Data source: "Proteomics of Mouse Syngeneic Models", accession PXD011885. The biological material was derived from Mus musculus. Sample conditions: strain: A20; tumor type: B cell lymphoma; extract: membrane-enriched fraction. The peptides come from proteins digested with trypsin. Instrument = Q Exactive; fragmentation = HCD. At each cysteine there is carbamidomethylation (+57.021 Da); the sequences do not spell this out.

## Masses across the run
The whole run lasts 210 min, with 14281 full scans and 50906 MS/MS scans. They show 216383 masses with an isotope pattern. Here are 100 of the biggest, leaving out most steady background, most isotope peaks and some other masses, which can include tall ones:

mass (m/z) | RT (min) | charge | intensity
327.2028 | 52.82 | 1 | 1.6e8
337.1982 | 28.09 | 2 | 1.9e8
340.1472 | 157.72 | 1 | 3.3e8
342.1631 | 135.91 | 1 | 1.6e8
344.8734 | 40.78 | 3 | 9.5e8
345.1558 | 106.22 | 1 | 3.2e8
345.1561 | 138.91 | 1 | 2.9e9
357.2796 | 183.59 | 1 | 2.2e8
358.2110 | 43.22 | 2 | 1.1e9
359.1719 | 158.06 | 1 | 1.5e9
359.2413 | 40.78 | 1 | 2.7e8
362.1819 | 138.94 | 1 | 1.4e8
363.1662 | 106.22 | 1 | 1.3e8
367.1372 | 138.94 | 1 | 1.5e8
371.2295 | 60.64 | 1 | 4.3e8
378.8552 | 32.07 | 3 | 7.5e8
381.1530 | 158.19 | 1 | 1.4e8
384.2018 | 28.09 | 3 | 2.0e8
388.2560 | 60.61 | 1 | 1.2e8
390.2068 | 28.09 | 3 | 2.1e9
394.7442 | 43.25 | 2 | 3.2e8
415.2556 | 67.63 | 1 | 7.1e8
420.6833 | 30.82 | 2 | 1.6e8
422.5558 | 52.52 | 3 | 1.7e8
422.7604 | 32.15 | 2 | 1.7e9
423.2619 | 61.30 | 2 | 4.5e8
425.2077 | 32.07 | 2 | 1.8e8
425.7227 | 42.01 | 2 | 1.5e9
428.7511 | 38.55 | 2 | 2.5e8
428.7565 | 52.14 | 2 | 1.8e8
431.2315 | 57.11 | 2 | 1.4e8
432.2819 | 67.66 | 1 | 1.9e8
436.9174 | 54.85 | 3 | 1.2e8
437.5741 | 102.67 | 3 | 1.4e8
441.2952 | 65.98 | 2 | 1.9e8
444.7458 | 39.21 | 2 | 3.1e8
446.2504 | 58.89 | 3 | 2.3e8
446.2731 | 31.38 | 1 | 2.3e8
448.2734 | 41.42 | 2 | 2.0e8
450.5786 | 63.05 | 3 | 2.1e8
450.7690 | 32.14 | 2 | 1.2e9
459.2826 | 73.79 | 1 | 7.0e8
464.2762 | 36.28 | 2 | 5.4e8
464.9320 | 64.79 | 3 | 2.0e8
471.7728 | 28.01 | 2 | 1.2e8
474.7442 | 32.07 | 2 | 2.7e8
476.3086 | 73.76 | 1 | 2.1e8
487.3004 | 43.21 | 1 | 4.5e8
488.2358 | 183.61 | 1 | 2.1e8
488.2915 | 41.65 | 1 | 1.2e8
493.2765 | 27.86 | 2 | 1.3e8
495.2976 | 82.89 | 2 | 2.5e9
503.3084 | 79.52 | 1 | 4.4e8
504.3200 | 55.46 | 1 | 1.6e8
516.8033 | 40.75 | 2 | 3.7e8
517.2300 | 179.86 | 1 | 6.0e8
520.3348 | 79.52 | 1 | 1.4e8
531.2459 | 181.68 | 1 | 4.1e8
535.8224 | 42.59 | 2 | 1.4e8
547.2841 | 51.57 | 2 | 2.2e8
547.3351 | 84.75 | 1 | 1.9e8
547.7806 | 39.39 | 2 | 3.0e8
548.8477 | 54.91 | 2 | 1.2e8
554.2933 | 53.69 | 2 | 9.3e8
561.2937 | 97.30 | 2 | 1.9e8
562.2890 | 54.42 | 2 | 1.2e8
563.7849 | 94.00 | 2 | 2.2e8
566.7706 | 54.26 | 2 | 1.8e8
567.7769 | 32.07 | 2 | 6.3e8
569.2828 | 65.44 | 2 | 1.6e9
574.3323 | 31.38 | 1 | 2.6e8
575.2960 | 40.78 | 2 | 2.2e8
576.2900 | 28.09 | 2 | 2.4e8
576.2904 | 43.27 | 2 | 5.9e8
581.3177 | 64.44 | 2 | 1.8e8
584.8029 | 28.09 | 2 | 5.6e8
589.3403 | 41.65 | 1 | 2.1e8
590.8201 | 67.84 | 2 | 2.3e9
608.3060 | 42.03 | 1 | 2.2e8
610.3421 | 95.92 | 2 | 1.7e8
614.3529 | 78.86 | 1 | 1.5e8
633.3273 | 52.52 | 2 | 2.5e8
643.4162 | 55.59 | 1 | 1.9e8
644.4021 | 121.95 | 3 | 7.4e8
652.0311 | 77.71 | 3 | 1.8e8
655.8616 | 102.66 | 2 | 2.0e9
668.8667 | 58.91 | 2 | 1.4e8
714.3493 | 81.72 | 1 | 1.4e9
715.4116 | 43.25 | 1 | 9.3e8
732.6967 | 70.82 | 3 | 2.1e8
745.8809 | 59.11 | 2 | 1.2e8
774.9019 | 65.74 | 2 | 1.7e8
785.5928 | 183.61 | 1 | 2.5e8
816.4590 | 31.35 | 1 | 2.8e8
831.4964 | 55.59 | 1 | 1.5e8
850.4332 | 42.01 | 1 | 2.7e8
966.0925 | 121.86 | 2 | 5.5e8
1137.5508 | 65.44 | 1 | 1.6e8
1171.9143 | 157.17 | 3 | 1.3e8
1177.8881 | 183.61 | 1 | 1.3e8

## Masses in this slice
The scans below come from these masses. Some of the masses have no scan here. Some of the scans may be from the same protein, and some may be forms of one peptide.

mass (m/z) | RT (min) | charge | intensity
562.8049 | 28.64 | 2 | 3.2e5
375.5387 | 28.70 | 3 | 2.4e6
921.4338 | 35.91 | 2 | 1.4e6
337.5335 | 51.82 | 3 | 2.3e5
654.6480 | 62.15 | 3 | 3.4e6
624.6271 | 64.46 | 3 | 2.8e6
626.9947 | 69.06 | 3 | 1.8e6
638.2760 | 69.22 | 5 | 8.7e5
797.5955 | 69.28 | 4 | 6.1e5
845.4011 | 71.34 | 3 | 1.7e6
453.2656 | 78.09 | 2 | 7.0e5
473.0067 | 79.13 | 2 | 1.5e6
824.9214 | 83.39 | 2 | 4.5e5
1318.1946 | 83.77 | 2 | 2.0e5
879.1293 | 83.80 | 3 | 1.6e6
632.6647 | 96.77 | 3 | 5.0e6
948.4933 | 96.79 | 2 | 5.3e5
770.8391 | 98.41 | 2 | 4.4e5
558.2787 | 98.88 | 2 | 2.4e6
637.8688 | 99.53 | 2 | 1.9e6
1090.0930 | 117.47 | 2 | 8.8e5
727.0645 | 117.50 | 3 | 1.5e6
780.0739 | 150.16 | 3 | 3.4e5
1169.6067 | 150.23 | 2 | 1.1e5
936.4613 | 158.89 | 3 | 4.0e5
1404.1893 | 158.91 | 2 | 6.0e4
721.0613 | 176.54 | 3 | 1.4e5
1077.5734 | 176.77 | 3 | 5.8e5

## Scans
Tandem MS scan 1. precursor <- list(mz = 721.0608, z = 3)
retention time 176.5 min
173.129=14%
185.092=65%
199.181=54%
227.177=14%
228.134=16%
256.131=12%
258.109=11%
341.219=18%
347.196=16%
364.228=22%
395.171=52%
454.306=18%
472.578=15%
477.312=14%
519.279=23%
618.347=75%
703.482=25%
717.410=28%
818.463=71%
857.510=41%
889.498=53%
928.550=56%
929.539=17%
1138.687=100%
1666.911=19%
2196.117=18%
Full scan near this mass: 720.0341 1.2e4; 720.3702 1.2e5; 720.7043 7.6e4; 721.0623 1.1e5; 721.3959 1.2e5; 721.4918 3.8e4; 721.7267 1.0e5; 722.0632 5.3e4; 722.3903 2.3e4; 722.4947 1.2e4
Fragment annotation: y(3) +AEK at 347.20, y(5) +TA at 519.28, y(6) +V at 618.35, y(7) +V at 717.41, y(8) +T at 818.46, y(9) +A at 889.50, b(2) +LI at 227.18, b(3) +N at 341.22, b(4) +L at 454.31, a(2) at 199.18, int(IN) at 228.13
Candidate: LINLVDWAEAFATVVTAAEK (90%)
Source protein: Origin recognition complex subunit 3 (Orc3, Q9JK30)

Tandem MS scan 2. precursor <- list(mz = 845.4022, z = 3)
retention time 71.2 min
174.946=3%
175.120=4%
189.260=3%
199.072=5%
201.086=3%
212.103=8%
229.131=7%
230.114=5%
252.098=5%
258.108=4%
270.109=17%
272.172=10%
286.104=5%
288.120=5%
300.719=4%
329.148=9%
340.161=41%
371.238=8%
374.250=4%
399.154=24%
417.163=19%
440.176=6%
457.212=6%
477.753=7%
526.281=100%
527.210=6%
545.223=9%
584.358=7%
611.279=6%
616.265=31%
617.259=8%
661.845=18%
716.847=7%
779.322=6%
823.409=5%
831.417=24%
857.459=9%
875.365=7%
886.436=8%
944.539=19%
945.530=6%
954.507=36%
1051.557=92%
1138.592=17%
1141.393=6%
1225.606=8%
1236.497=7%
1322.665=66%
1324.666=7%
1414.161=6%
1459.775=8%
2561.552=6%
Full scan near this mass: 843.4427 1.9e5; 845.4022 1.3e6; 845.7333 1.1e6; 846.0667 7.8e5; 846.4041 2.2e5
Fragment annotation: y(1) +R at 175.12, y(2) +P at 272.17, y(3) +V at 371.24, y(5) +NV at 584.36, y(8) +GSE at 857.46, y(9) +P at 954.51, y(9)²⁺ at 477.75, y(10) +P at 1051.56, y(10)²⁺ at 526.28, y(11) +S at 1138.59, y(12) +S at 1225.61, y(13) +P at 1322.67, y(13)²⁺ at 661.85, y(16)²⁺ +PNQ at 831.42, b(2) +[+42.0106]-AS at 201.09, b(3) +S at 288.12, b(4) +E at 417.16, b(5) +Q at 545.22, b(6) +A at 616.27, y(17)-H2O²⁺ at 886.44, b(3)-H2O at 270.11, b(4)-H2O at 399.15, b(5)-H2O at 527.21, int(PN) at 212.10, int(EQ-CO) at 230.11, int(EQ) at 258.11, int(EQA) at 329.15, int(QPN) at 340.16, int(PNQPSS) at 611.28
Candidate: [+42.0106]-ASSEQAEQPNQPSSPPGSENVVPR (99%)
Source protein: Peroxisomal membrane protein PEX14 (Pex14, Q9R0A0)

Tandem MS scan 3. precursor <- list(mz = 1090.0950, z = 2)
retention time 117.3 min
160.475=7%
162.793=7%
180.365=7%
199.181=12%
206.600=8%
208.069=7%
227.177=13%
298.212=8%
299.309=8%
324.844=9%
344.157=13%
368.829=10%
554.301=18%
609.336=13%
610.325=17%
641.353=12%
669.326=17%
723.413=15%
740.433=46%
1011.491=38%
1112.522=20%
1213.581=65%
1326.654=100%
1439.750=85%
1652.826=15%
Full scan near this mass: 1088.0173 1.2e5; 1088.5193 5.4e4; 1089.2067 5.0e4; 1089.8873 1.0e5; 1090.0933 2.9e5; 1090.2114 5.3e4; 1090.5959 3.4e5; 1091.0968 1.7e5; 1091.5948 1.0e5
Fragment annotation: y(4) at 554.30, y(5) +D at 669.33, y(9) at 1011.49, y(10) +T at 1112.52, y(11) +T at 1213.58, y(12) +L at 1326.65, y(13) +I at 1439.75, y(15) +NV at 1652.83, b(2) +IL at 227.18, b(3) +A at 298.21, b(7) at 641.35, b(8) +V at 740.43, b(8)-NH3 at 723.41, a(2) at 199.18, int(TGAN) at 344.16
Candidate: ILATGANVILTTGGIDDMYLK (99%)
Source protein: T-complex protein 1 subunit alpha (Tcp1, P11983)

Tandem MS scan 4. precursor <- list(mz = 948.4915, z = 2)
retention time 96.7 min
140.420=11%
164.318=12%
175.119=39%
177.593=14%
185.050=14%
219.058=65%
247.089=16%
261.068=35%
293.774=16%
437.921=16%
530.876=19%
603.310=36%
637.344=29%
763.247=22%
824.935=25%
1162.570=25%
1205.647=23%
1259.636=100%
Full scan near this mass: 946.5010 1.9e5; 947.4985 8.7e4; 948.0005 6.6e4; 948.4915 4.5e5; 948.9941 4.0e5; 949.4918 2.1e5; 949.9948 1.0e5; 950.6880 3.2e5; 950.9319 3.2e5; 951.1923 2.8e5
Fragment annotation: y(1) +R at 175.12, y(5) at 603.31, y(10) at 1162.57, y(11) +P at 1259.64, b(5) at 637.34
Candidate: LFGYRPLVTMDEAVER (90%)
Source protein: Sterol-4-alpha-carboxylate 3-dehydrogenase, decarboxylating (Nsdhl, Q9R1J0)

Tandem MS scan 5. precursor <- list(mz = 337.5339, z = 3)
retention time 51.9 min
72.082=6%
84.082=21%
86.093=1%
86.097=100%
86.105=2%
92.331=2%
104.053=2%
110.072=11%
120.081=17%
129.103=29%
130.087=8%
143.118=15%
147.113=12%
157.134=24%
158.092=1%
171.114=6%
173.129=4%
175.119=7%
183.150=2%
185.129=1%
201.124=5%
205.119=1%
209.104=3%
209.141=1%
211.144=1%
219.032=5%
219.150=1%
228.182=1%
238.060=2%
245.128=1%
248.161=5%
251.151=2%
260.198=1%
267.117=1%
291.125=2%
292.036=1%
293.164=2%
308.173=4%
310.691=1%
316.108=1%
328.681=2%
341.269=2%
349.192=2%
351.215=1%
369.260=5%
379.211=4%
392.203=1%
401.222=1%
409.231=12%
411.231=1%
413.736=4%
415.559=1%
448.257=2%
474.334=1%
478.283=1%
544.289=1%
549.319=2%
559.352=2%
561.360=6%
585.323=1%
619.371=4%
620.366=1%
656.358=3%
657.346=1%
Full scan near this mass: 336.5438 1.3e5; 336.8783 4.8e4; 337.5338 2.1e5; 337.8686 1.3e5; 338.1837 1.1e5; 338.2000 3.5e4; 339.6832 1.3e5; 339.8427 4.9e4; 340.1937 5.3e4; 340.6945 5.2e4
Fragment annotation: y(1) +K at 147.11, y(3) +AM at 349.19, y(4) +V at 448.26, y(5) +H at 585.32, y(5)²⁺ at 293.16, y(6) +A at 656.36, y(6)²⁺ at 328.68, y(8)²⁺ +GL at 413.74, b(2) +AI at 185.13, y(1)-H2O at 129.10, y(1)-NH3 at 130.09, a(2) at 157.13, int(IG-CO) at 143.12, int(IG) at 171.11, int(AH) at 209.10, int(AHV) at 308.17, int(GLAH) at 379.21, immonium V at 72.08, immonium K-NH3 at 84.08, immonium L/I at 86.10, immonium M at 104.05, immonium H at 110.07
Candidate: AIGLAHVAMK (99%)
Source protein: Tetratricopeptide repeat protein 27 (Ttc27, Q8CD92)

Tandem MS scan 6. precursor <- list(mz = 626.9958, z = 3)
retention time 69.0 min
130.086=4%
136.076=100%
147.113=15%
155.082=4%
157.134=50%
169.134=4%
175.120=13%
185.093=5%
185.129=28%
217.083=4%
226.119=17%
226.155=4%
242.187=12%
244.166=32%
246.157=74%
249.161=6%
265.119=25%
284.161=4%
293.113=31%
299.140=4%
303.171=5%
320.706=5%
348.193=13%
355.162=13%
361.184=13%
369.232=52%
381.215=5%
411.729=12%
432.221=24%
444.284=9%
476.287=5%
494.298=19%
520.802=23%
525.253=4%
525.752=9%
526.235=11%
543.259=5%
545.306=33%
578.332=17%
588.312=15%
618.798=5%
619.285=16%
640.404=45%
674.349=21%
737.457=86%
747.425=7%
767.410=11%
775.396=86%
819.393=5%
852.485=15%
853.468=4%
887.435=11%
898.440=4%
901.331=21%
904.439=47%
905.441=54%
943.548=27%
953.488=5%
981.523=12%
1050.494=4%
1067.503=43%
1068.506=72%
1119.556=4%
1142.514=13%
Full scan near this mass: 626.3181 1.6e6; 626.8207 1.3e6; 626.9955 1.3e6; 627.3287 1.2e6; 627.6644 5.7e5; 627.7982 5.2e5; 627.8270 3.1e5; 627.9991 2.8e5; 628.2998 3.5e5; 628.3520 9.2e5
Fragment annotation: y(1) +K at 147.11, y(2) +P at 244.17, y(4) +SL at 444.28, y(6) +PV at 640.40, y(6)²⁺ at 320.71, y(7) +P at 737.46, y(7)²⁺ at 369.23, y(8) +D at 852.49, y(9) +E at 981.52, y(15)²⁺ at 819.39, b(2) +LK at 242.19, b(7) at 767.41, b(8) +M at 898.44, b(10) +ED at 1142.51, y(1)-NH3 at 130.09, y(2)-H2O at 226.16, b(5)-H2O at 578.33, int(PVS) at 284.16, int(PQE) at 355.16, int(PPVS) at 381.22, int(PPVSL) at 494.30
Candidate: LKPQENGMEDPPVSLPK (99%)
Source protein: Nucleolar protein 56 (Nop56, Q9D6Z1)
Further peaks fit a co-eluting peptide: ALYETELADAR (2+), giving y(1) at 175.12, b(2) at 185.13, y(2) at 246.16, b(3) at 348.19, y(3) at 361.18, y(4) at 432.22, y(5) at 545.31, y(6) at 674.35, y(7) at 775.40, y(8) at 904.44, y(9) at 1067.50

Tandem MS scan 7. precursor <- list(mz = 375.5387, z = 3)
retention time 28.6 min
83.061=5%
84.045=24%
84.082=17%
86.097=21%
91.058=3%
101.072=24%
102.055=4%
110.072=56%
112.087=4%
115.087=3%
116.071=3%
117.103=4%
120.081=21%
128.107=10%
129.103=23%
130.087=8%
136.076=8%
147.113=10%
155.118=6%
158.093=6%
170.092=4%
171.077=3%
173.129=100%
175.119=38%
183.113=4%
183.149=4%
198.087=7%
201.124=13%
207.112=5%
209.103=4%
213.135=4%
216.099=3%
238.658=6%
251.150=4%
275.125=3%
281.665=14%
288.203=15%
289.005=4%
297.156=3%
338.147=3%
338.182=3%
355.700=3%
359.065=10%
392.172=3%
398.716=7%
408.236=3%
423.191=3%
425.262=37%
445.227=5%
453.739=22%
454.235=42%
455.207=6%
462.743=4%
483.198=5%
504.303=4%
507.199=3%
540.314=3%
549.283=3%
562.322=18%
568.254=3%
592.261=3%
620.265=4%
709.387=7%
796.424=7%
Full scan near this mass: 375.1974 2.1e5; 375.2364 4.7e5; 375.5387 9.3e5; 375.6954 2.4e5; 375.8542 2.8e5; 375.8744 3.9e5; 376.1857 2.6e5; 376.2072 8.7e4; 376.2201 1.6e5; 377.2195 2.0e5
Fragment annotation: y(1) +R at 175.12, y(2) +L at 288.20, y(3) +H at 425.26, y(3)²⁺ at 213.14, y(4) +H at 562.32, y(4)²⁺ at 281.67, y(5) +F at 709.39, y(6) +S at 796.42, y(6)²⁺ at 398.72, y(7)²⁺ +Q at 462.74, b(2) +TV at 201.12, y(1)-NH3 at 158.09, y(3)-NH3 at 408.24, y(7)-H2O²⁺ at 453.74, y(7)-NH3²⁺ at 454.24, b(2)-H2O at 183.11, a(2) at 173.13, int(QS-H2O) at 198.09, int(QS) at 216.10, int(HL) at 251.15, int(HH) at 275.13, immonium Q-NH3 at 84.05, immonium L/I at 86.10, immonium Q at 101.07, immonium H at 110.07, immonium R-NH3 at 112.09, immonium F at 120.08
Candidate: TVQSFHHLR (99%)
Source protein: Sterol-4-alpha-carboxylate 3-dehydrogenase, decarboxylating (Nsdhl, Q9R1J0)

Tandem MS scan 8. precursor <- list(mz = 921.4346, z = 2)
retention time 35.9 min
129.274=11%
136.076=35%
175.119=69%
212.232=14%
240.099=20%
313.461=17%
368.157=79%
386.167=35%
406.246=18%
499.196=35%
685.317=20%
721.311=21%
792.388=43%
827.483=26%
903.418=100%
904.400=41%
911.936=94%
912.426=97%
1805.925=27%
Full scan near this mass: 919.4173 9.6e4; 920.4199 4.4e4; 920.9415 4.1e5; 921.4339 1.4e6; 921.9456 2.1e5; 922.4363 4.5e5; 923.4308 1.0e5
Fragment annotation: none made
Candidate: unassigned

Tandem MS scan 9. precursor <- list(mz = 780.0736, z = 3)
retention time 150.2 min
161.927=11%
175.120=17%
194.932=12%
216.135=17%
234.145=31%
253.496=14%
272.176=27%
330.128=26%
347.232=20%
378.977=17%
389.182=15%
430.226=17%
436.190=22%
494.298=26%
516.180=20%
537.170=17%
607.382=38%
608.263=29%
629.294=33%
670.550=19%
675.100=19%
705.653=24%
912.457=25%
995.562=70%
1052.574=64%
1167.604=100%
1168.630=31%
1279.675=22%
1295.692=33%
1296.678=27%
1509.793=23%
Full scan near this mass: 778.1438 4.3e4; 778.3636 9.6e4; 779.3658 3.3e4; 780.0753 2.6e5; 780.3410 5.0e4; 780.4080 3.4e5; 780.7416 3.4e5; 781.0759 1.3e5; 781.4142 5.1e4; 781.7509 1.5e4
Fragment annotation: y(2) +SK at 234.15, y(3) +L at 347.23, y(4) +F at 494.30, y(5) +I at 607.38, y(8) +PYQ at 995.56, y(9) +G at 1052.57, y(10) +D at 1167.60, b(5) at 629.29, y(2)-H2O at 216.14, a(2) at 272.18, int(DDV) at 330.13, int(PYQ) at 389.18
Candidate: LWDDVLTSLQDGPYQIFLSK (90%)
Source protein: E3 ubiquitin-protein ligase UHRF1 (Uhrf1, Q8VDF2)

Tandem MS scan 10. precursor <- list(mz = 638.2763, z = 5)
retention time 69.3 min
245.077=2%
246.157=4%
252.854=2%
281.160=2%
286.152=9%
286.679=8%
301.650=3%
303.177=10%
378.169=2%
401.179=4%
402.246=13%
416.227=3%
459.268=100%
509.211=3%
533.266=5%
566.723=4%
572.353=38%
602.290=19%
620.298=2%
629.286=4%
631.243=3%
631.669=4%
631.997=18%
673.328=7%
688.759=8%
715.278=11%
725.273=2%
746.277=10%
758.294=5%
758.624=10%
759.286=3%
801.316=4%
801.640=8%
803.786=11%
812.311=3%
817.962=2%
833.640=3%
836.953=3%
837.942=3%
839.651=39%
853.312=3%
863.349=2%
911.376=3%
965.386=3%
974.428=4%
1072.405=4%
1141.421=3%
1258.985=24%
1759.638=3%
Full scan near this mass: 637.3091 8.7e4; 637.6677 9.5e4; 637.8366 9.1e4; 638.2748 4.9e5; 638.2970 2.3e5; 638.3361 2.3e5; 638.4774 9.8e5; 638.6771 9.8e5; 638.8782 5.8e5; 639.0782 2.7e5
Fragment annotation: y(2) +QR at 303.18, y(3) +V at 402.25, y(4) +G at 459.27, y(5) +L at 572.35, y(5)²⁺ at 286.68, b(2) +RE at 286.15, b(3) +D at 401.18, b(8)²⁺ at 509.21, b(9)²⁺ +D at 566.72, b(10)²⁺ +E at 631.24, b(11)²⁺ +D at 688.76, b(12)²⁺ +D at 746.28, b(13)²⁺ +D at 803.79, b(14)²⁺ +V at 853.31, b(18)²⁺ at 1072.41, b(18)³⁺ at 715.28, b(19)³⁺ +E at 758.29, b(20)³⁺ +E at 801.32, b(21)²⁺ +D at 1258.99, b(21)³⁺ at 839.65, b(6)-H2O²⁺ at 378.17, int(ED) at 245.08, b(19)³⁺ iso1 at 758.62
Candidate: REDKEDEDDEDDDVSHVDEEDVLGVQR (99%)
Source protein: Peroxisomal membrane protein PEX14 (Pex14, Q9R0A0)

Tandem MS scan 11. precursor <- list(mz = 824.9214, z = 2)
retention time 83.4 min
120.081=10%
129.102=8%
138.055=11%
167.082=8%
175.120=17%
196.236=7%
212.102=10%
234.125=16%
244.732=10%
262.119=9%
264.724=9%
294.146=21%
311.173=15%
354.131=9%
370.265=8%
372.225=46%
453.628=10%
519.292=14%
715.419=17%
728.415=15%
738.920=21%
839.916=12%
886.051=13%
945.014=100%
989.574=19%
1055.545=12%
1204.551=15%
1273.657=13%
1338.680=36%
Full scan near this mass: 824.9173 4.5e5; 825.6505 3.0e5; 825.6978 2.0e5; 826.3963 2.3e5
Fragment annotation: y(3) +PQK at 372.23, y(4) +F at 519.29, y(6) +PV at 715.42, y(12) at 1338.68, b(2) +NP at 212.10, b(3) +V at 311.17, y(1)-H2O at 129.10, b(3)-NH3 at 294.15, immonium F at 120.08
Candidate: NPVSNSFSTPVFPQK (90%)
Source protein: SLAM family member 7 (Slamf7, Q8BHK6)

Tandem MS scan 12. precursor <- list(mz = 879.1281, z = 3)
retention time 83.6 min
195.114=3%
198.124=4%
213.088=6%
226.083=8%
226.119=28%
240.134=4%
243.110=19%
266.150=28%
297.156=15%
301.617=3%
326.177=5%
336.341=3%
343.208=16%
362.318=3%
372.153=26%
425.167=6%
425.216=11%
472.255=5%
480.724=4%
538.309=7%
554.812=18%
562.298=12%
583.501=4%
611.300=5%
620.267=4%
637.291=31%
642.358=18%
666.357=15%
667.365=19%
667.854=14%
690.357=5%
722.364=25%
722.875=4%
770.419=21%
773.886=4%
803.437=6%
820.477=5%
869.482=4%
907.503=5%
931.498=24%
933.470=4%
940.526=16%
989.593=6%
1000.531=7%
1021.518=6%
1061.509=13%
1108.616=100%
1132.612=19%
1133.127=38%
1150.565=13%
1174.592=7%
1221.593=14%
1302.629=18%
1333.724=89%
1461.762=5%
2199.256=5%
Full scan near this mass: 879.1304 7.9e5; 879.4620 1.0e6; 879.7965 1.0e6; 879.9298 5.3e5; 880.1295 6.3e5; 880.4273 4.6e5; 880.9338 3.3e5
Fragment annotation: y(3) +PAR at 343.21, y(4) +E at 472.26, y(6) +GL at 642.36, y(7) +Q at 770.42, y(8) +V at 869.48, y(9) +A at 940.53, y(11) +PA at 1108.62, y(11)²⁺ at 554.81, y(13) +PQ at 1333.72, y(13)²⁺ at 667.37, y(14) +Q at 1461.76, y(22)²⁺ at 1132.61, b(2) +NQ at 243.11, b(3) +E at 372.15, b(6) +PPA at 637.29, b(10) at 1061.51, b(11) +L at 1174.59, b(12) +Q at 1302.63, y(3)-NH3 at 326.18, y(14)-NH3²⁺ at 722.88, b(2)-NH3 at 226.08, b(6)-NH3 at 620.27, int(PP) at 195.11, int(QP-CO) at 198.12, int(QP) at 226.12, int(APA) at 240.13, int(PPA) at 266.15, int(PAQ) at 297.16, int(PAQQ) at 425.22, int(PPAPAQ) at 562.30, int(PAQQLQ) at 666.36
Candidate: NQEPPAPAQQLQPQPAAVQGLEPAR (99%)
Source protein: Putative divalent cation/proton antiporter TMEM165 (Tmem165, P52875)

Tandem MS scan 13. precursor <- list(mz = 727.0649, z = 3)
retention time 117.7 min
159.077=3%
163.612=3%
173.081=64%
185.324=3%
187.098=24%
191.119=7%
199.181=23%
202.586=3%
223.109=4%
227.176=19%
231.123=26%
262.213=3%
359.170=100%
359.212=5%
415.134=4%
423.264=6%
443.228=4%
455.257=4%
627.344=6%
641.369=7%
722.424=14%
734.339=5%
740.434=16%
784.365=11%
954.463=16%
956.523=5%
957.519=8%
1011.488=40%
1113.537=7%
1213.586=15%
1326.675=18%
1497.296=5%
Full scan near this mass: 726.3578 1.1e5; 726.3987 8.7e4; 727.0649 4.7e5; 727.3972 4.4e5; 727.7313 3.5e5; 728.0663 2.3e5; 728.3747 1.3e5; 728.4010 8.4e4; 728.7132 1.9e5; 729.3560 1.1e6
Same neutral mass as scan 3, at another charge and at about the same time. The peaks in common include scan 3's b(2), b(8), y(9), y(11) and y(12).
Fragment annotation: y(3) +YLK at 423.26, y(6) +DDM at 784.37, y(8) +GI at 954.46, y(9) +G at 1011.49, y(11) +TT at 1213.59, y(12) +L at 1326.68, b(2) +IL at 227.18, b(7) at 641.37, b(8) +V at 740.43, b(8)-H2O at 722.42, a(2) at 199.18
Candidate: ILATGANVILTTGGIDDMYLK (90%)
Source protein: T-complex protein 1 subunit alpha (Tcp1, P11983)

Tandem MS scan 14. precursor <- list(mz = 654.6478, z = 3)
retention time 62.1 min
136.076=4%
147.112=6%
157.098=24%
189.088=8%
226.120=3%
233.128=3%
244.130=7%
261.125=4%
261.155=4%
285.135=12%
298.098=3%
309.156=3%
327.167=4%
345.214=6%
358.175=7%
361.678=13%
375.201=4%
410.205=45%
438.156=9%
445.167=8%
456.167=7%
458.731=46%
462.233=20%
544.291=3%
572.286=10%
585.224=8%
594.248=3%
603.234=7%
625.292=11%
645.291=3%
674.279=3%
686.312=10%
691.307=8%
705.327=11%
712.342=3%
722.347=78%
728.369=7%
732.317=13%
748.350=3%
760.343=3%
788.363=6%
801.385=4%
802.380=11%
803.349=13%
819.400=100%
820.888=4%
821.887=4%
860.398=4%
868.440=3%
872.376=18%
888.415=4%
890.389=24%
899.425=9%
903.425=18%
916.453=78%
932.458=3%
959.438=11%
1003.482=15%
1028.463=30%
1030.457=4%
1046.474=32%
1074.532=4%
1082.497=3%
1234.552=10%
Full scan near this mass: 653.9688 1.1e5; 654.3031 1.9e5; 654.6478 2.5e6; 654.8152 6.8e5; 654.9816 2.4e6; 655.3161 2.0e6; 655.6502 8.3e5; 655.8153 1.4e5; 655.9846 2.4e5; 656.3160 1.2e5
Fragment annotation: y(1) +K at 147.11, y(2) +N at 261.16, y(3) +N at 375.20, y(4) +S at 462.23, y(5) +Y at 625.29, y(6) +P at 722.35, y(6)²⁺ at 361.68, y(7) +P at 819.40, y(7)²⁺ at 410.21, y(8) +P at 916.45, y(8)²⁺ at 458.73, y(9) +S at 1003.48, y(10) +A at 1074.53, y(11) +C at 1234.55, y(12)²⁺ +H at 686.31, y(16)²⁺ at 903.43, b(2) +GV at 157.10, b(3) +S at 244.13, b(7) at 728.37, b(8) +C at 888.42, b(9) +A at 959.44, b(10) +S at 1046.47, y(3)-NH3 at 358.18, y(6)-NH3 at 705.33, y(7)-H2O at 801.39, y(7)-NH3 at 802.38, y(8)-NH3 at 899.43, b(3)-H2O at 226.12, b(4)-H2O at 327.17, b(10)-H2O at 1028.46, int(ST) at 189.09, int(PY-CO) at 233.13, int(PY) at 261.13, int(FH) at 285.14, int(HC) at 298.10, int(FHC) at 445.17, int(HCAS) at 456.17, immonium Y at 136.08
Candidate: GVSTVFHCASPPPYSNNK (99%)
Source protein: Sterol-4-alpha-carboxylate 3-dehydrogenase, decarboxylating (Nsdhl, Q9R1J0)

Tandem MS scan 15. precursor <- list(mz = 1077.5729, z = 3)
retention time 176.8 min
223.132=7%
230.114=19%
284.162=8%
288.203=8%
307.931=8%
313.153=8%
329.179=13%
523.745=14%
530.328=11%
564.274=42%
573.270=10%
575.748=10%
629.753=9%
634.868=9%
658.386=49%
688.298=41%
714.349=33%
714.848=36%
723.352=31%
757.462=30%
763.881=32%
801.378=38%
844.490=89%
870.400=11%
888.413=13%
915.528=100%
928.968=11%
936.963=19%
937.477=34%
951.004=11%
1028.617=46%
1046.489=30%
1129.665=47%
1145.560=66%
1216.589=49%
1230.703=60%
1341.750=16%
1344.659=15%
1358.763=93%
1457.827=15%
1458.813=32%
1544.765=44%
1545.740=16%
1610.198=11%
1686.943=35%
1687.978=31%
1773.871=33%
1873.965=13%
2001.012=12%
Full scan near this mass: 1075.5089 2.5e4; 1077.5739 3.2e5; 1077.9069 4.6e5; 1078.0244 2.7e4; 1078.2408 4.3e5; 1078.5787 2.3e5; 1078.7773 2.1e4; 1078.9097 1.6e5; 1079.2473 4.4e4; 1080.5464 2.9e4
Fragment annotation: y(2) +LR at 288.20, y(4) +EL at 530.33, y(5) +Q at 658.39, y(6) +V at 757.46, y(7) +S at 844.49, y(8) +A at 915.53, y(9) +L at 1028.62, y(10) +T at 1129.67, y(11) +T at 1230.70, y(12) +Q at 1358.76, y(13) +V at 1457.83, y(15) +TQ at 1686.94, b(7) at 688.30, b(8) +L at 801.38, b(9) +S at 888.41, b(11) +GT at 1046.49, b(12) +V at 1145.56, b(13) +A at 1216.59, b(14) +Q at 1344.66, b(16) +TV at 1544.77, b(18) +TQ at 1773.87, b(20) +VQ at 2001.01, y(12)-NH3 at 1341.75, b(4)-CH4SO at 313.15, b(9)-H2O at 870.40, int(QT) at 230.11
Candidate: M[+15.9949]AASLSE[-18.0106]LSGTVAQTVTQVQTTLASVQELLR (30%) or M[+15.9949]AAS[-18.0106]LSELSGTVAQTVTQVQTTLASVQELLR (25%) or M[+15.9949]AASLS[-18.0106]ELSGTVAQTVTQVQTTLASVQELLR (25%)
Source protein: Peroxisomal membrane protein PEX14 (Pex14, Q9R0A0)

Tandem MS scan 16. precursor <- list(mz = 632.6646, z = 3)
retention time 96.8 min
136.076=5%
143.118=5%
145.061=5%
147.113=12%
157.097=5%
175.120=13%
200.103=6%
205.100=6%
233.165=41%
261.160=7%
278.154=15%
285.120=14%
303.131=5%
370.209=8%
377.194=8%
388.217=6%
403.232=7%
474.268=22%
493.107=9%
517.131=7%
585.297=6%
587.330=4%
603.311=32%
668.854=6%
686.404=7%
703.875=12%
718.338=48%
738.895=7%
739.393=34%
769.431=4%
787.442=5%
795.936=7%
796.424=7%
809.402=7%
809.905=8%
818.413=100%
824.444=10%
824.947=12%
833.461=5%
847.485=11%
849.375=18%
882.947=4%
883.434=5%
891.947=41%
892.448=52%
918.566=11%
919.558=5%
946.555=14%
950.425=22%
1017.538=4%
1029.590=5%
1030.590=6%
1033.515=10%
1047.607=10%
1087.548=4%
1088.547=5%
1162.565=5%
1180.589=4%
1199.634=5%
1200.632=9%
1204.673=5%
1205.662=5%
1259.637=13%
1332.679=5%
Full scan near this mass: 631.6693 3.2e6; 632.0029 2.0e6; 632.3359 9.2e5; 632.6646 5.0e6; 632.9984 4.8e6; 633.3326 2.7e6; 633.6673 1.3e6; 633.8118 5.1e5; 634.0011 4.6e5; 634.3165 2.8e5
Same neutral mass as scan 4, at another charge and at about the same time. Recurring here: that scan's y(1), y(5) and y(11).
Fragment annotation: y(1) +R at 175.12, y(3) +VE at 403.23, y(4) +A at 474.27, y(5) +E at 603.31, y(6) +D at 718.34, y(7) +M at 849.38, y(8) +T at 950.43, y(11) +PLV at 1259.64, y(14)²⁺ +GYR at 818.41, y(15)²⁺ +F at 891.95, b(2) +LF at 261.16, b(7) at 847.49, b(8) +V at 946.56, b(9) +T at 1047.61, y(5)-H2O at 585.30, y(14)-H2O²⁺ at 809.40, y(14)-NH3²⁺ at 809.91, y(15)-H2O²⁺ at 882.95, y(15)-NH3²⁺ at 883.43, b(9)-H2O at 1029.59, a(2) at 233.17, int(GYR) at 377.19, immonium Y at 136.08, y(15)²⁺ iso1 at 892.45, b(9)-H2O iso1 at 1030.59
Candidate: LFGYRPLVTMDEAVER (99%)
Source protein: Sterol-4-alpha-carboxylate 3-dehydrogenase, decarboxylating (Nsdhl, Q9R1J0)

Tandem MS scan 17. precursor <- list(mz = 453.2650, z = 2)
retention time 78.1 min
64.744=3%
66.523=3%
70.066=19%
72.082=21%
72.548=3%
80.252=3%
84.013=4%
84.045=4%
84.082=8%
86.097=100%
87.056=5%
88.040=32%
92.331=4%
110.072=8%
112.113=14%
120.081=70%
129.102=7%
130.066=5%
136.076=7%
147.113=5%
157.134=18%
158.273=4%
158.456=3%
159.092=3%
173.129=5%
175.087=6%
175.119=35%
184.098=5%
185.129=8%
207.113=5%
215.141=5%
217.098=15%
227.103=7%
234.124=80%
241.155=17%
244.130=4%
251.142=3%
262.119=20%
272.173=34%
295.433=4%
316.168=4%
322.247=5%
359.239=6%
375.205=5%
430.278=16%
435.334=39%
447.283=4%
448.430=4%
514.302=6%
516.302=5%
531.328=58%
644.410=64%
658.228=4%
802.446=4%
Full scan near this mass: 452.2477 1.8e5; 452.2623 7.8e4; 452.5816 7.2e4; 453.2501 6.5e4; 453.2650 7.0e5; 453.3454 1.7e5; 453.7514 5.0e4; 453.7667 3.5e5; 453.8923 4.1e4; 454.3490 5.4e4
Fragment annotation: y(1) +R at 175.12, y(3) +AI at 359.24, y(4) +A at 430.28, y(5) +T at 531.33, y(6) +L at 644.41, b(2) +NF at 262.12, b(3) +L at 375.21, y(5)-NH3 at 514.30, a(1) at 87.06, a(2) at 234.12, int(AI-CO) at 157.13, int(AI) at 185.13, int(LT) at 215.14, int(TAA) at 244.13, immonium L/I at 86.10, immonium F at 120.08
Candidate: NFLTAAIR (98%)
Source protein: Sterol-4-alpha-carboxylate 3-dehydrogenase, decarboxylating (Nsdhl, Q9R1J0)

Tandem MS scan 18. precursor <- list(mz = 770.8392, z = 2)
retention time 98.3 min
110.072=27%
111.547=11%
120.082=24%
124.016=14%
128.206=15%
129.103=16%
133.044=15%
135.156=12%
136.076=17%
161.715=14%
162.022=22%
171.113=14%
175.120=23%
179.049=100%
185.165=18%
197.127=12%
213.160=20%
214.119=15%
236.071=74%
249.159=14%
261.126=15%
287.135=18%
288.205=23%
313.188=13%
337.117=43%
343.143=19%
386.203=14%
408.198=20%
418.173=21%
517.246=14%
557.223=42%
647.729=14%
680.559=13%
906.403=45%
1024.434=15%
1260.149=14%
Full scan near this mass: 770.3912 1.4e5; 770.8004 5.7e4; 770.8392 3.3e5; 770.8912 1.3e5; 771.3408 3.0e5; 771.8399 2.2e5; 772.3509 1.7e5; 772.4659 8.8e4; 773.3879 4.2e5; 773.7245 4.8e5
Fragment annotation: y(1) +C at 179.05, y(2) +G at 236.07, y(3) +T at 337.12, y(9) at 1024.43, b(4) at 418.17, b(5) +V at 517.25, int(SAQ) at 287.14, int(PMN) at 343.14, int(SAQV) at 386.20, immonium C(cam) at 133.04
Candidate: MSAQVPMNMTITGC (90%)
Source protein: Sideroflexin-1 (Sfxn1, Q99JR1) (or a close relative)

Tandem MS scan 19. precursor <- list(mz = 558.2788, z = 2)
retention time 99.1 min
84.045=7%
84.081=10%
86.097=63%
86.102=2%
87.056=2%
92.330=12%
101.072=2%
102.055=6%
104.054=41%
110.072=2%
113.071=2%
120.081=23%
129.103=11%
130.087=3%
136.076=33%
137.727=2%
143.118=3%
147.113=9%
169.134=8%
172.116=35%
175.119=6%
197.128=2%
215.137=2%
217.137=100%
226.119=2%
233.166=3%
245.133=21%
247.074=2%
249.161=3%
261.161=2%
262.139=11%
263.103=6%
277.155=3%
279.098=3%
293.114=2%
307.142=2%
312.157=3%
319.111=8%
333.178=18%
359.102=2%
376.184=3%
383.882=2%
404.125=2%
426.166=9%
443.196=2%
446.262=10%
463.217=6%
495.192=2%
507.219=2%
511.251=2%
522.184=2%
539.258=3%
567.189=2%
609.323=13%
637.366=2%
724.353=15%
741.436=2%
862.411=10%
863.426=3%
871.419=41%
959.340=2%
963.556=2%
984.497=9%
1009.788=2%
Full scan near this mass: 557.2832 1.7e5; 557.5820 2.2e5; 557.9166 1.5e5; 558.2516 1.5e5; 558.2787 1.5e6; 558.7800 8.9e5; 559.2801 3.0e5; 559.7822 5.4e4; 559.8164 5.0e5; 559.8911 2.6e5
Fragment annotation: y(1) +K at 147.11, y(2) +D at 262.14, y(3) +A at 333.18, y(4) +L at 446.26, y(5) +Y at 609.32, y(6) +D at 724.35, y(7) +F at 871.42, y(8) +L at 984.50, b(2) +ML at 245.13, b(4) +FD at 507.22, y(1)-H2O at 129.10, y(1)-NH3 at 130.09, a(2) at 217.14, int(LF-CO) at 233.17, int(YL-CO) at 249.16, int(LF) at 261.16, int(FD) at 263.10, int(YL) at 277.16, int(DY) at 279.10, int(LFD) at 376.18, int(FDY) at 426.17, int(DYLA) at 463.22, immonium K-NH3 at 84.08, immonium L/I at 86.10, immonium M at 104.05, immonium F at 120.08, immonium Y at 136.08
Candidate: MLFDYLADK (99%)
Source protein: Eukaryotic translation initiation factor 3 subunit E (Eif3e, P60229)

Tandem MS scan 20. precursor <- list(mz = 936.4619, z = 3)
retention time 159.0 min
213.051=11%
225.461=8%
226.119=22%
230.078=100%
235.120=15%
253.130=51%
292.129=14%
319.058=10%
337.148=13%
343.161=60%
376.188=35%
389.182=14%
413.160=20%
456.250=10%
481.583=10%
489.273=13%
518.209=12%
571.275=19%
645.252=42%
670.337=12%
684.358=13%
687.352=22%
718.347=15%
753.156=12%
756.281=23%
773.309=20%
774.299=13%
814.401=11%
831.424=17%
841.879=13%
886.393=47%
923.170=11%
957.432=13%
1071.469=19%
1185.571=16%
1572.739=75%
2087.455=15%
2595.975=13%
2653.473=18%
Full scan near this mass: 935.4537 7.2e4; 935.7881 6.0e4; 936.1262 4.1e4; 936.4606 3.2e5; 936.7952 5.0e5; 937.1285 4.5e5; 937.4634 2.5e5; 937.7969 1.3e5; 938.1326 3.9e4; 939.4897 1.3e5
Fragment annotation: y(2) +PH at 253.13, y(3) +C at 413.16, y(5) +TM at 645.25, y(6) +Q at 773.31, y(7) +I at 886.39, y(8) +A at 957.43, y(9) +N at 1071.47, y(13) at 1572.74, b(2) +DN at 230.08, b(3) +I at 343.16, b(4) +I at 456.25, b(5) +D at 571.28, b(6) +L at 684.36, b(7) +F at 831.42, y(2)-H2O at 235.12, y(6)-NH3 at 756.28, b(2)-NH3 at 213.05, b(7)-NH3 at 814.40, int(QP) at 226.12, int(YQ) at 292.13, int(DLF) at 376.19, int(YQP) at 389.18, int(IDLF) at 489.27, int(PQYLNA) at 687.35
Candidate: DNIIDLFLYQPQYLNAIQTMCPH (99%)
Source protein: Eukaryotic translation initiation factor 3 subunit E (Eif3e, P60229)

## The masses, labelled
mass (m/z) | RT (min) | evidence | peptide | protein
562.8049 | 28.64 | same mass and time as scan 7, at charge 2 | TVQSFHHLR | Nsdhl
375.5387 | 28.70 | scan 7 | TVQSFHHLR | Nsdhl
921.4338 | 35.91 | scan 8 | not assigned | -
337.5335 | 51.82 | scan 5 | AIGLAHVAMK | Ttc27
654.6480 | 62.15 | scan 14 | GVSTVFHCASPPPYSNNK | Nsdhl
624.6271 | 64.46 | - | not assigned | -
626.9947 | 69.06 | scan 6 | LKPQENGMEDPPVSLPK | Nop56
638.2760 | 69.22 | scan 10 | REDKEDEDDEDDDVSHVDEEDVLGVQR | Pex14
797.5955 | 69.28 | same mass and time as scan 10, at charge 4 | REDKEDEDDEDDDVSHVDEEDVLGVQR | Pex14
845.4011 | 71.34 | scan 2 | [+42.0106]-ASSEQAEQPNQPSSPPGSENVVPR | Pex14
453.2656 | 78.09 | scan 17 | NFLTAAIR | Nsdhl
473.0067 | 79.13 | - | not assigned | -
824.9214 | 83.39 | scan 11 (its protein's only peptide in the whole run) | NPVSNSFSTPVFPQK | Slamf7 (rests on one peptide)
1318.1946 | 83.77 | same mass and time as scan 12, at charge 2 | NQEPPAPAQQLQPQPAAVQGLEPAR | Tmem165
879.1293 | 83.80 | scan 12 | NQEPPAPAQQLQPQPAAVQGLEPAR | Tmem165
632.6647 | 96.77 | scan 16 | LFGYRPLVTMDEAVER | Nsdhl
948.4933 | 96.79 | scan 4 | LFGYRPLVTMDEAVER | Nsdhl
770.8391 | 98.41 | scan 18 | MSAQVPMNMTITGC | Sfxn1 (or a close relative)
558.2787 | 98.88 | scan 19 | MLFDYLADK | Eif3e
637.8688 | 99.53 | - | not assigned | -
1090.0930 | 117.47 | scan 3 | ILATGANVILTTGGIDDMYLK | Tcp1
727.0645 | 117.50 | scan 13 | ILATGANVILTTGGIDDMYLK | Tcp1
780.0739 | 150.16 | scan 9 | LWDDVLTSLQDGPYQIFLSK | Uhrf1
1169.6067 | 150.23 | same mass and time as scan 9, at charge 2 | LWDDVLTSLQDGPYQIFLSK | Uhrf1
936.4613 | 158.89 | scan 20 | DNIIDLFLYQPQYLNAIQTMCPH | Eif3e
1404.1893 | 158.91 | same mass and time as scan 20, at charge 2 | DNIIDLFLYQPQYLNAIQTMCPH | Eif3e
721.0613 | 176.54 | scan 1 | LINLVDWAEAFATVVTAAEK | Orc3
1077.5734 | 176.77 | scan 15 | M[+15.9949]AASLSE[-18.0106]LSGTVAQTVTQVQTTLASVQELLR (site uncertain) | Pex14

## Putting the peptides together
- Scans 2, 10 and 15: 3 peptides of Peroxisomal membrane protein PEX14 (Pex14, Q9R0A0). These scans cover residues 2-25, 148-178 and 320-346 of its 376 residues.
- Scans 4, 7, 14, 16 and 17: 4 peptides of Sterol-4-alpha-carboxylate 3-dehydrogenase, decarboxylating (Nsdhl, Q9R1J0). These scans cover residues 86-103, 181-188 and 335-359 of its 362 residues.
- Scans 19 and 20: 2 peptides of Eukaryotic translation initiation factor 3 subunit E (Eif3e, P60229). These scans cover residues 112-120 and 230-252 of its 445 residues.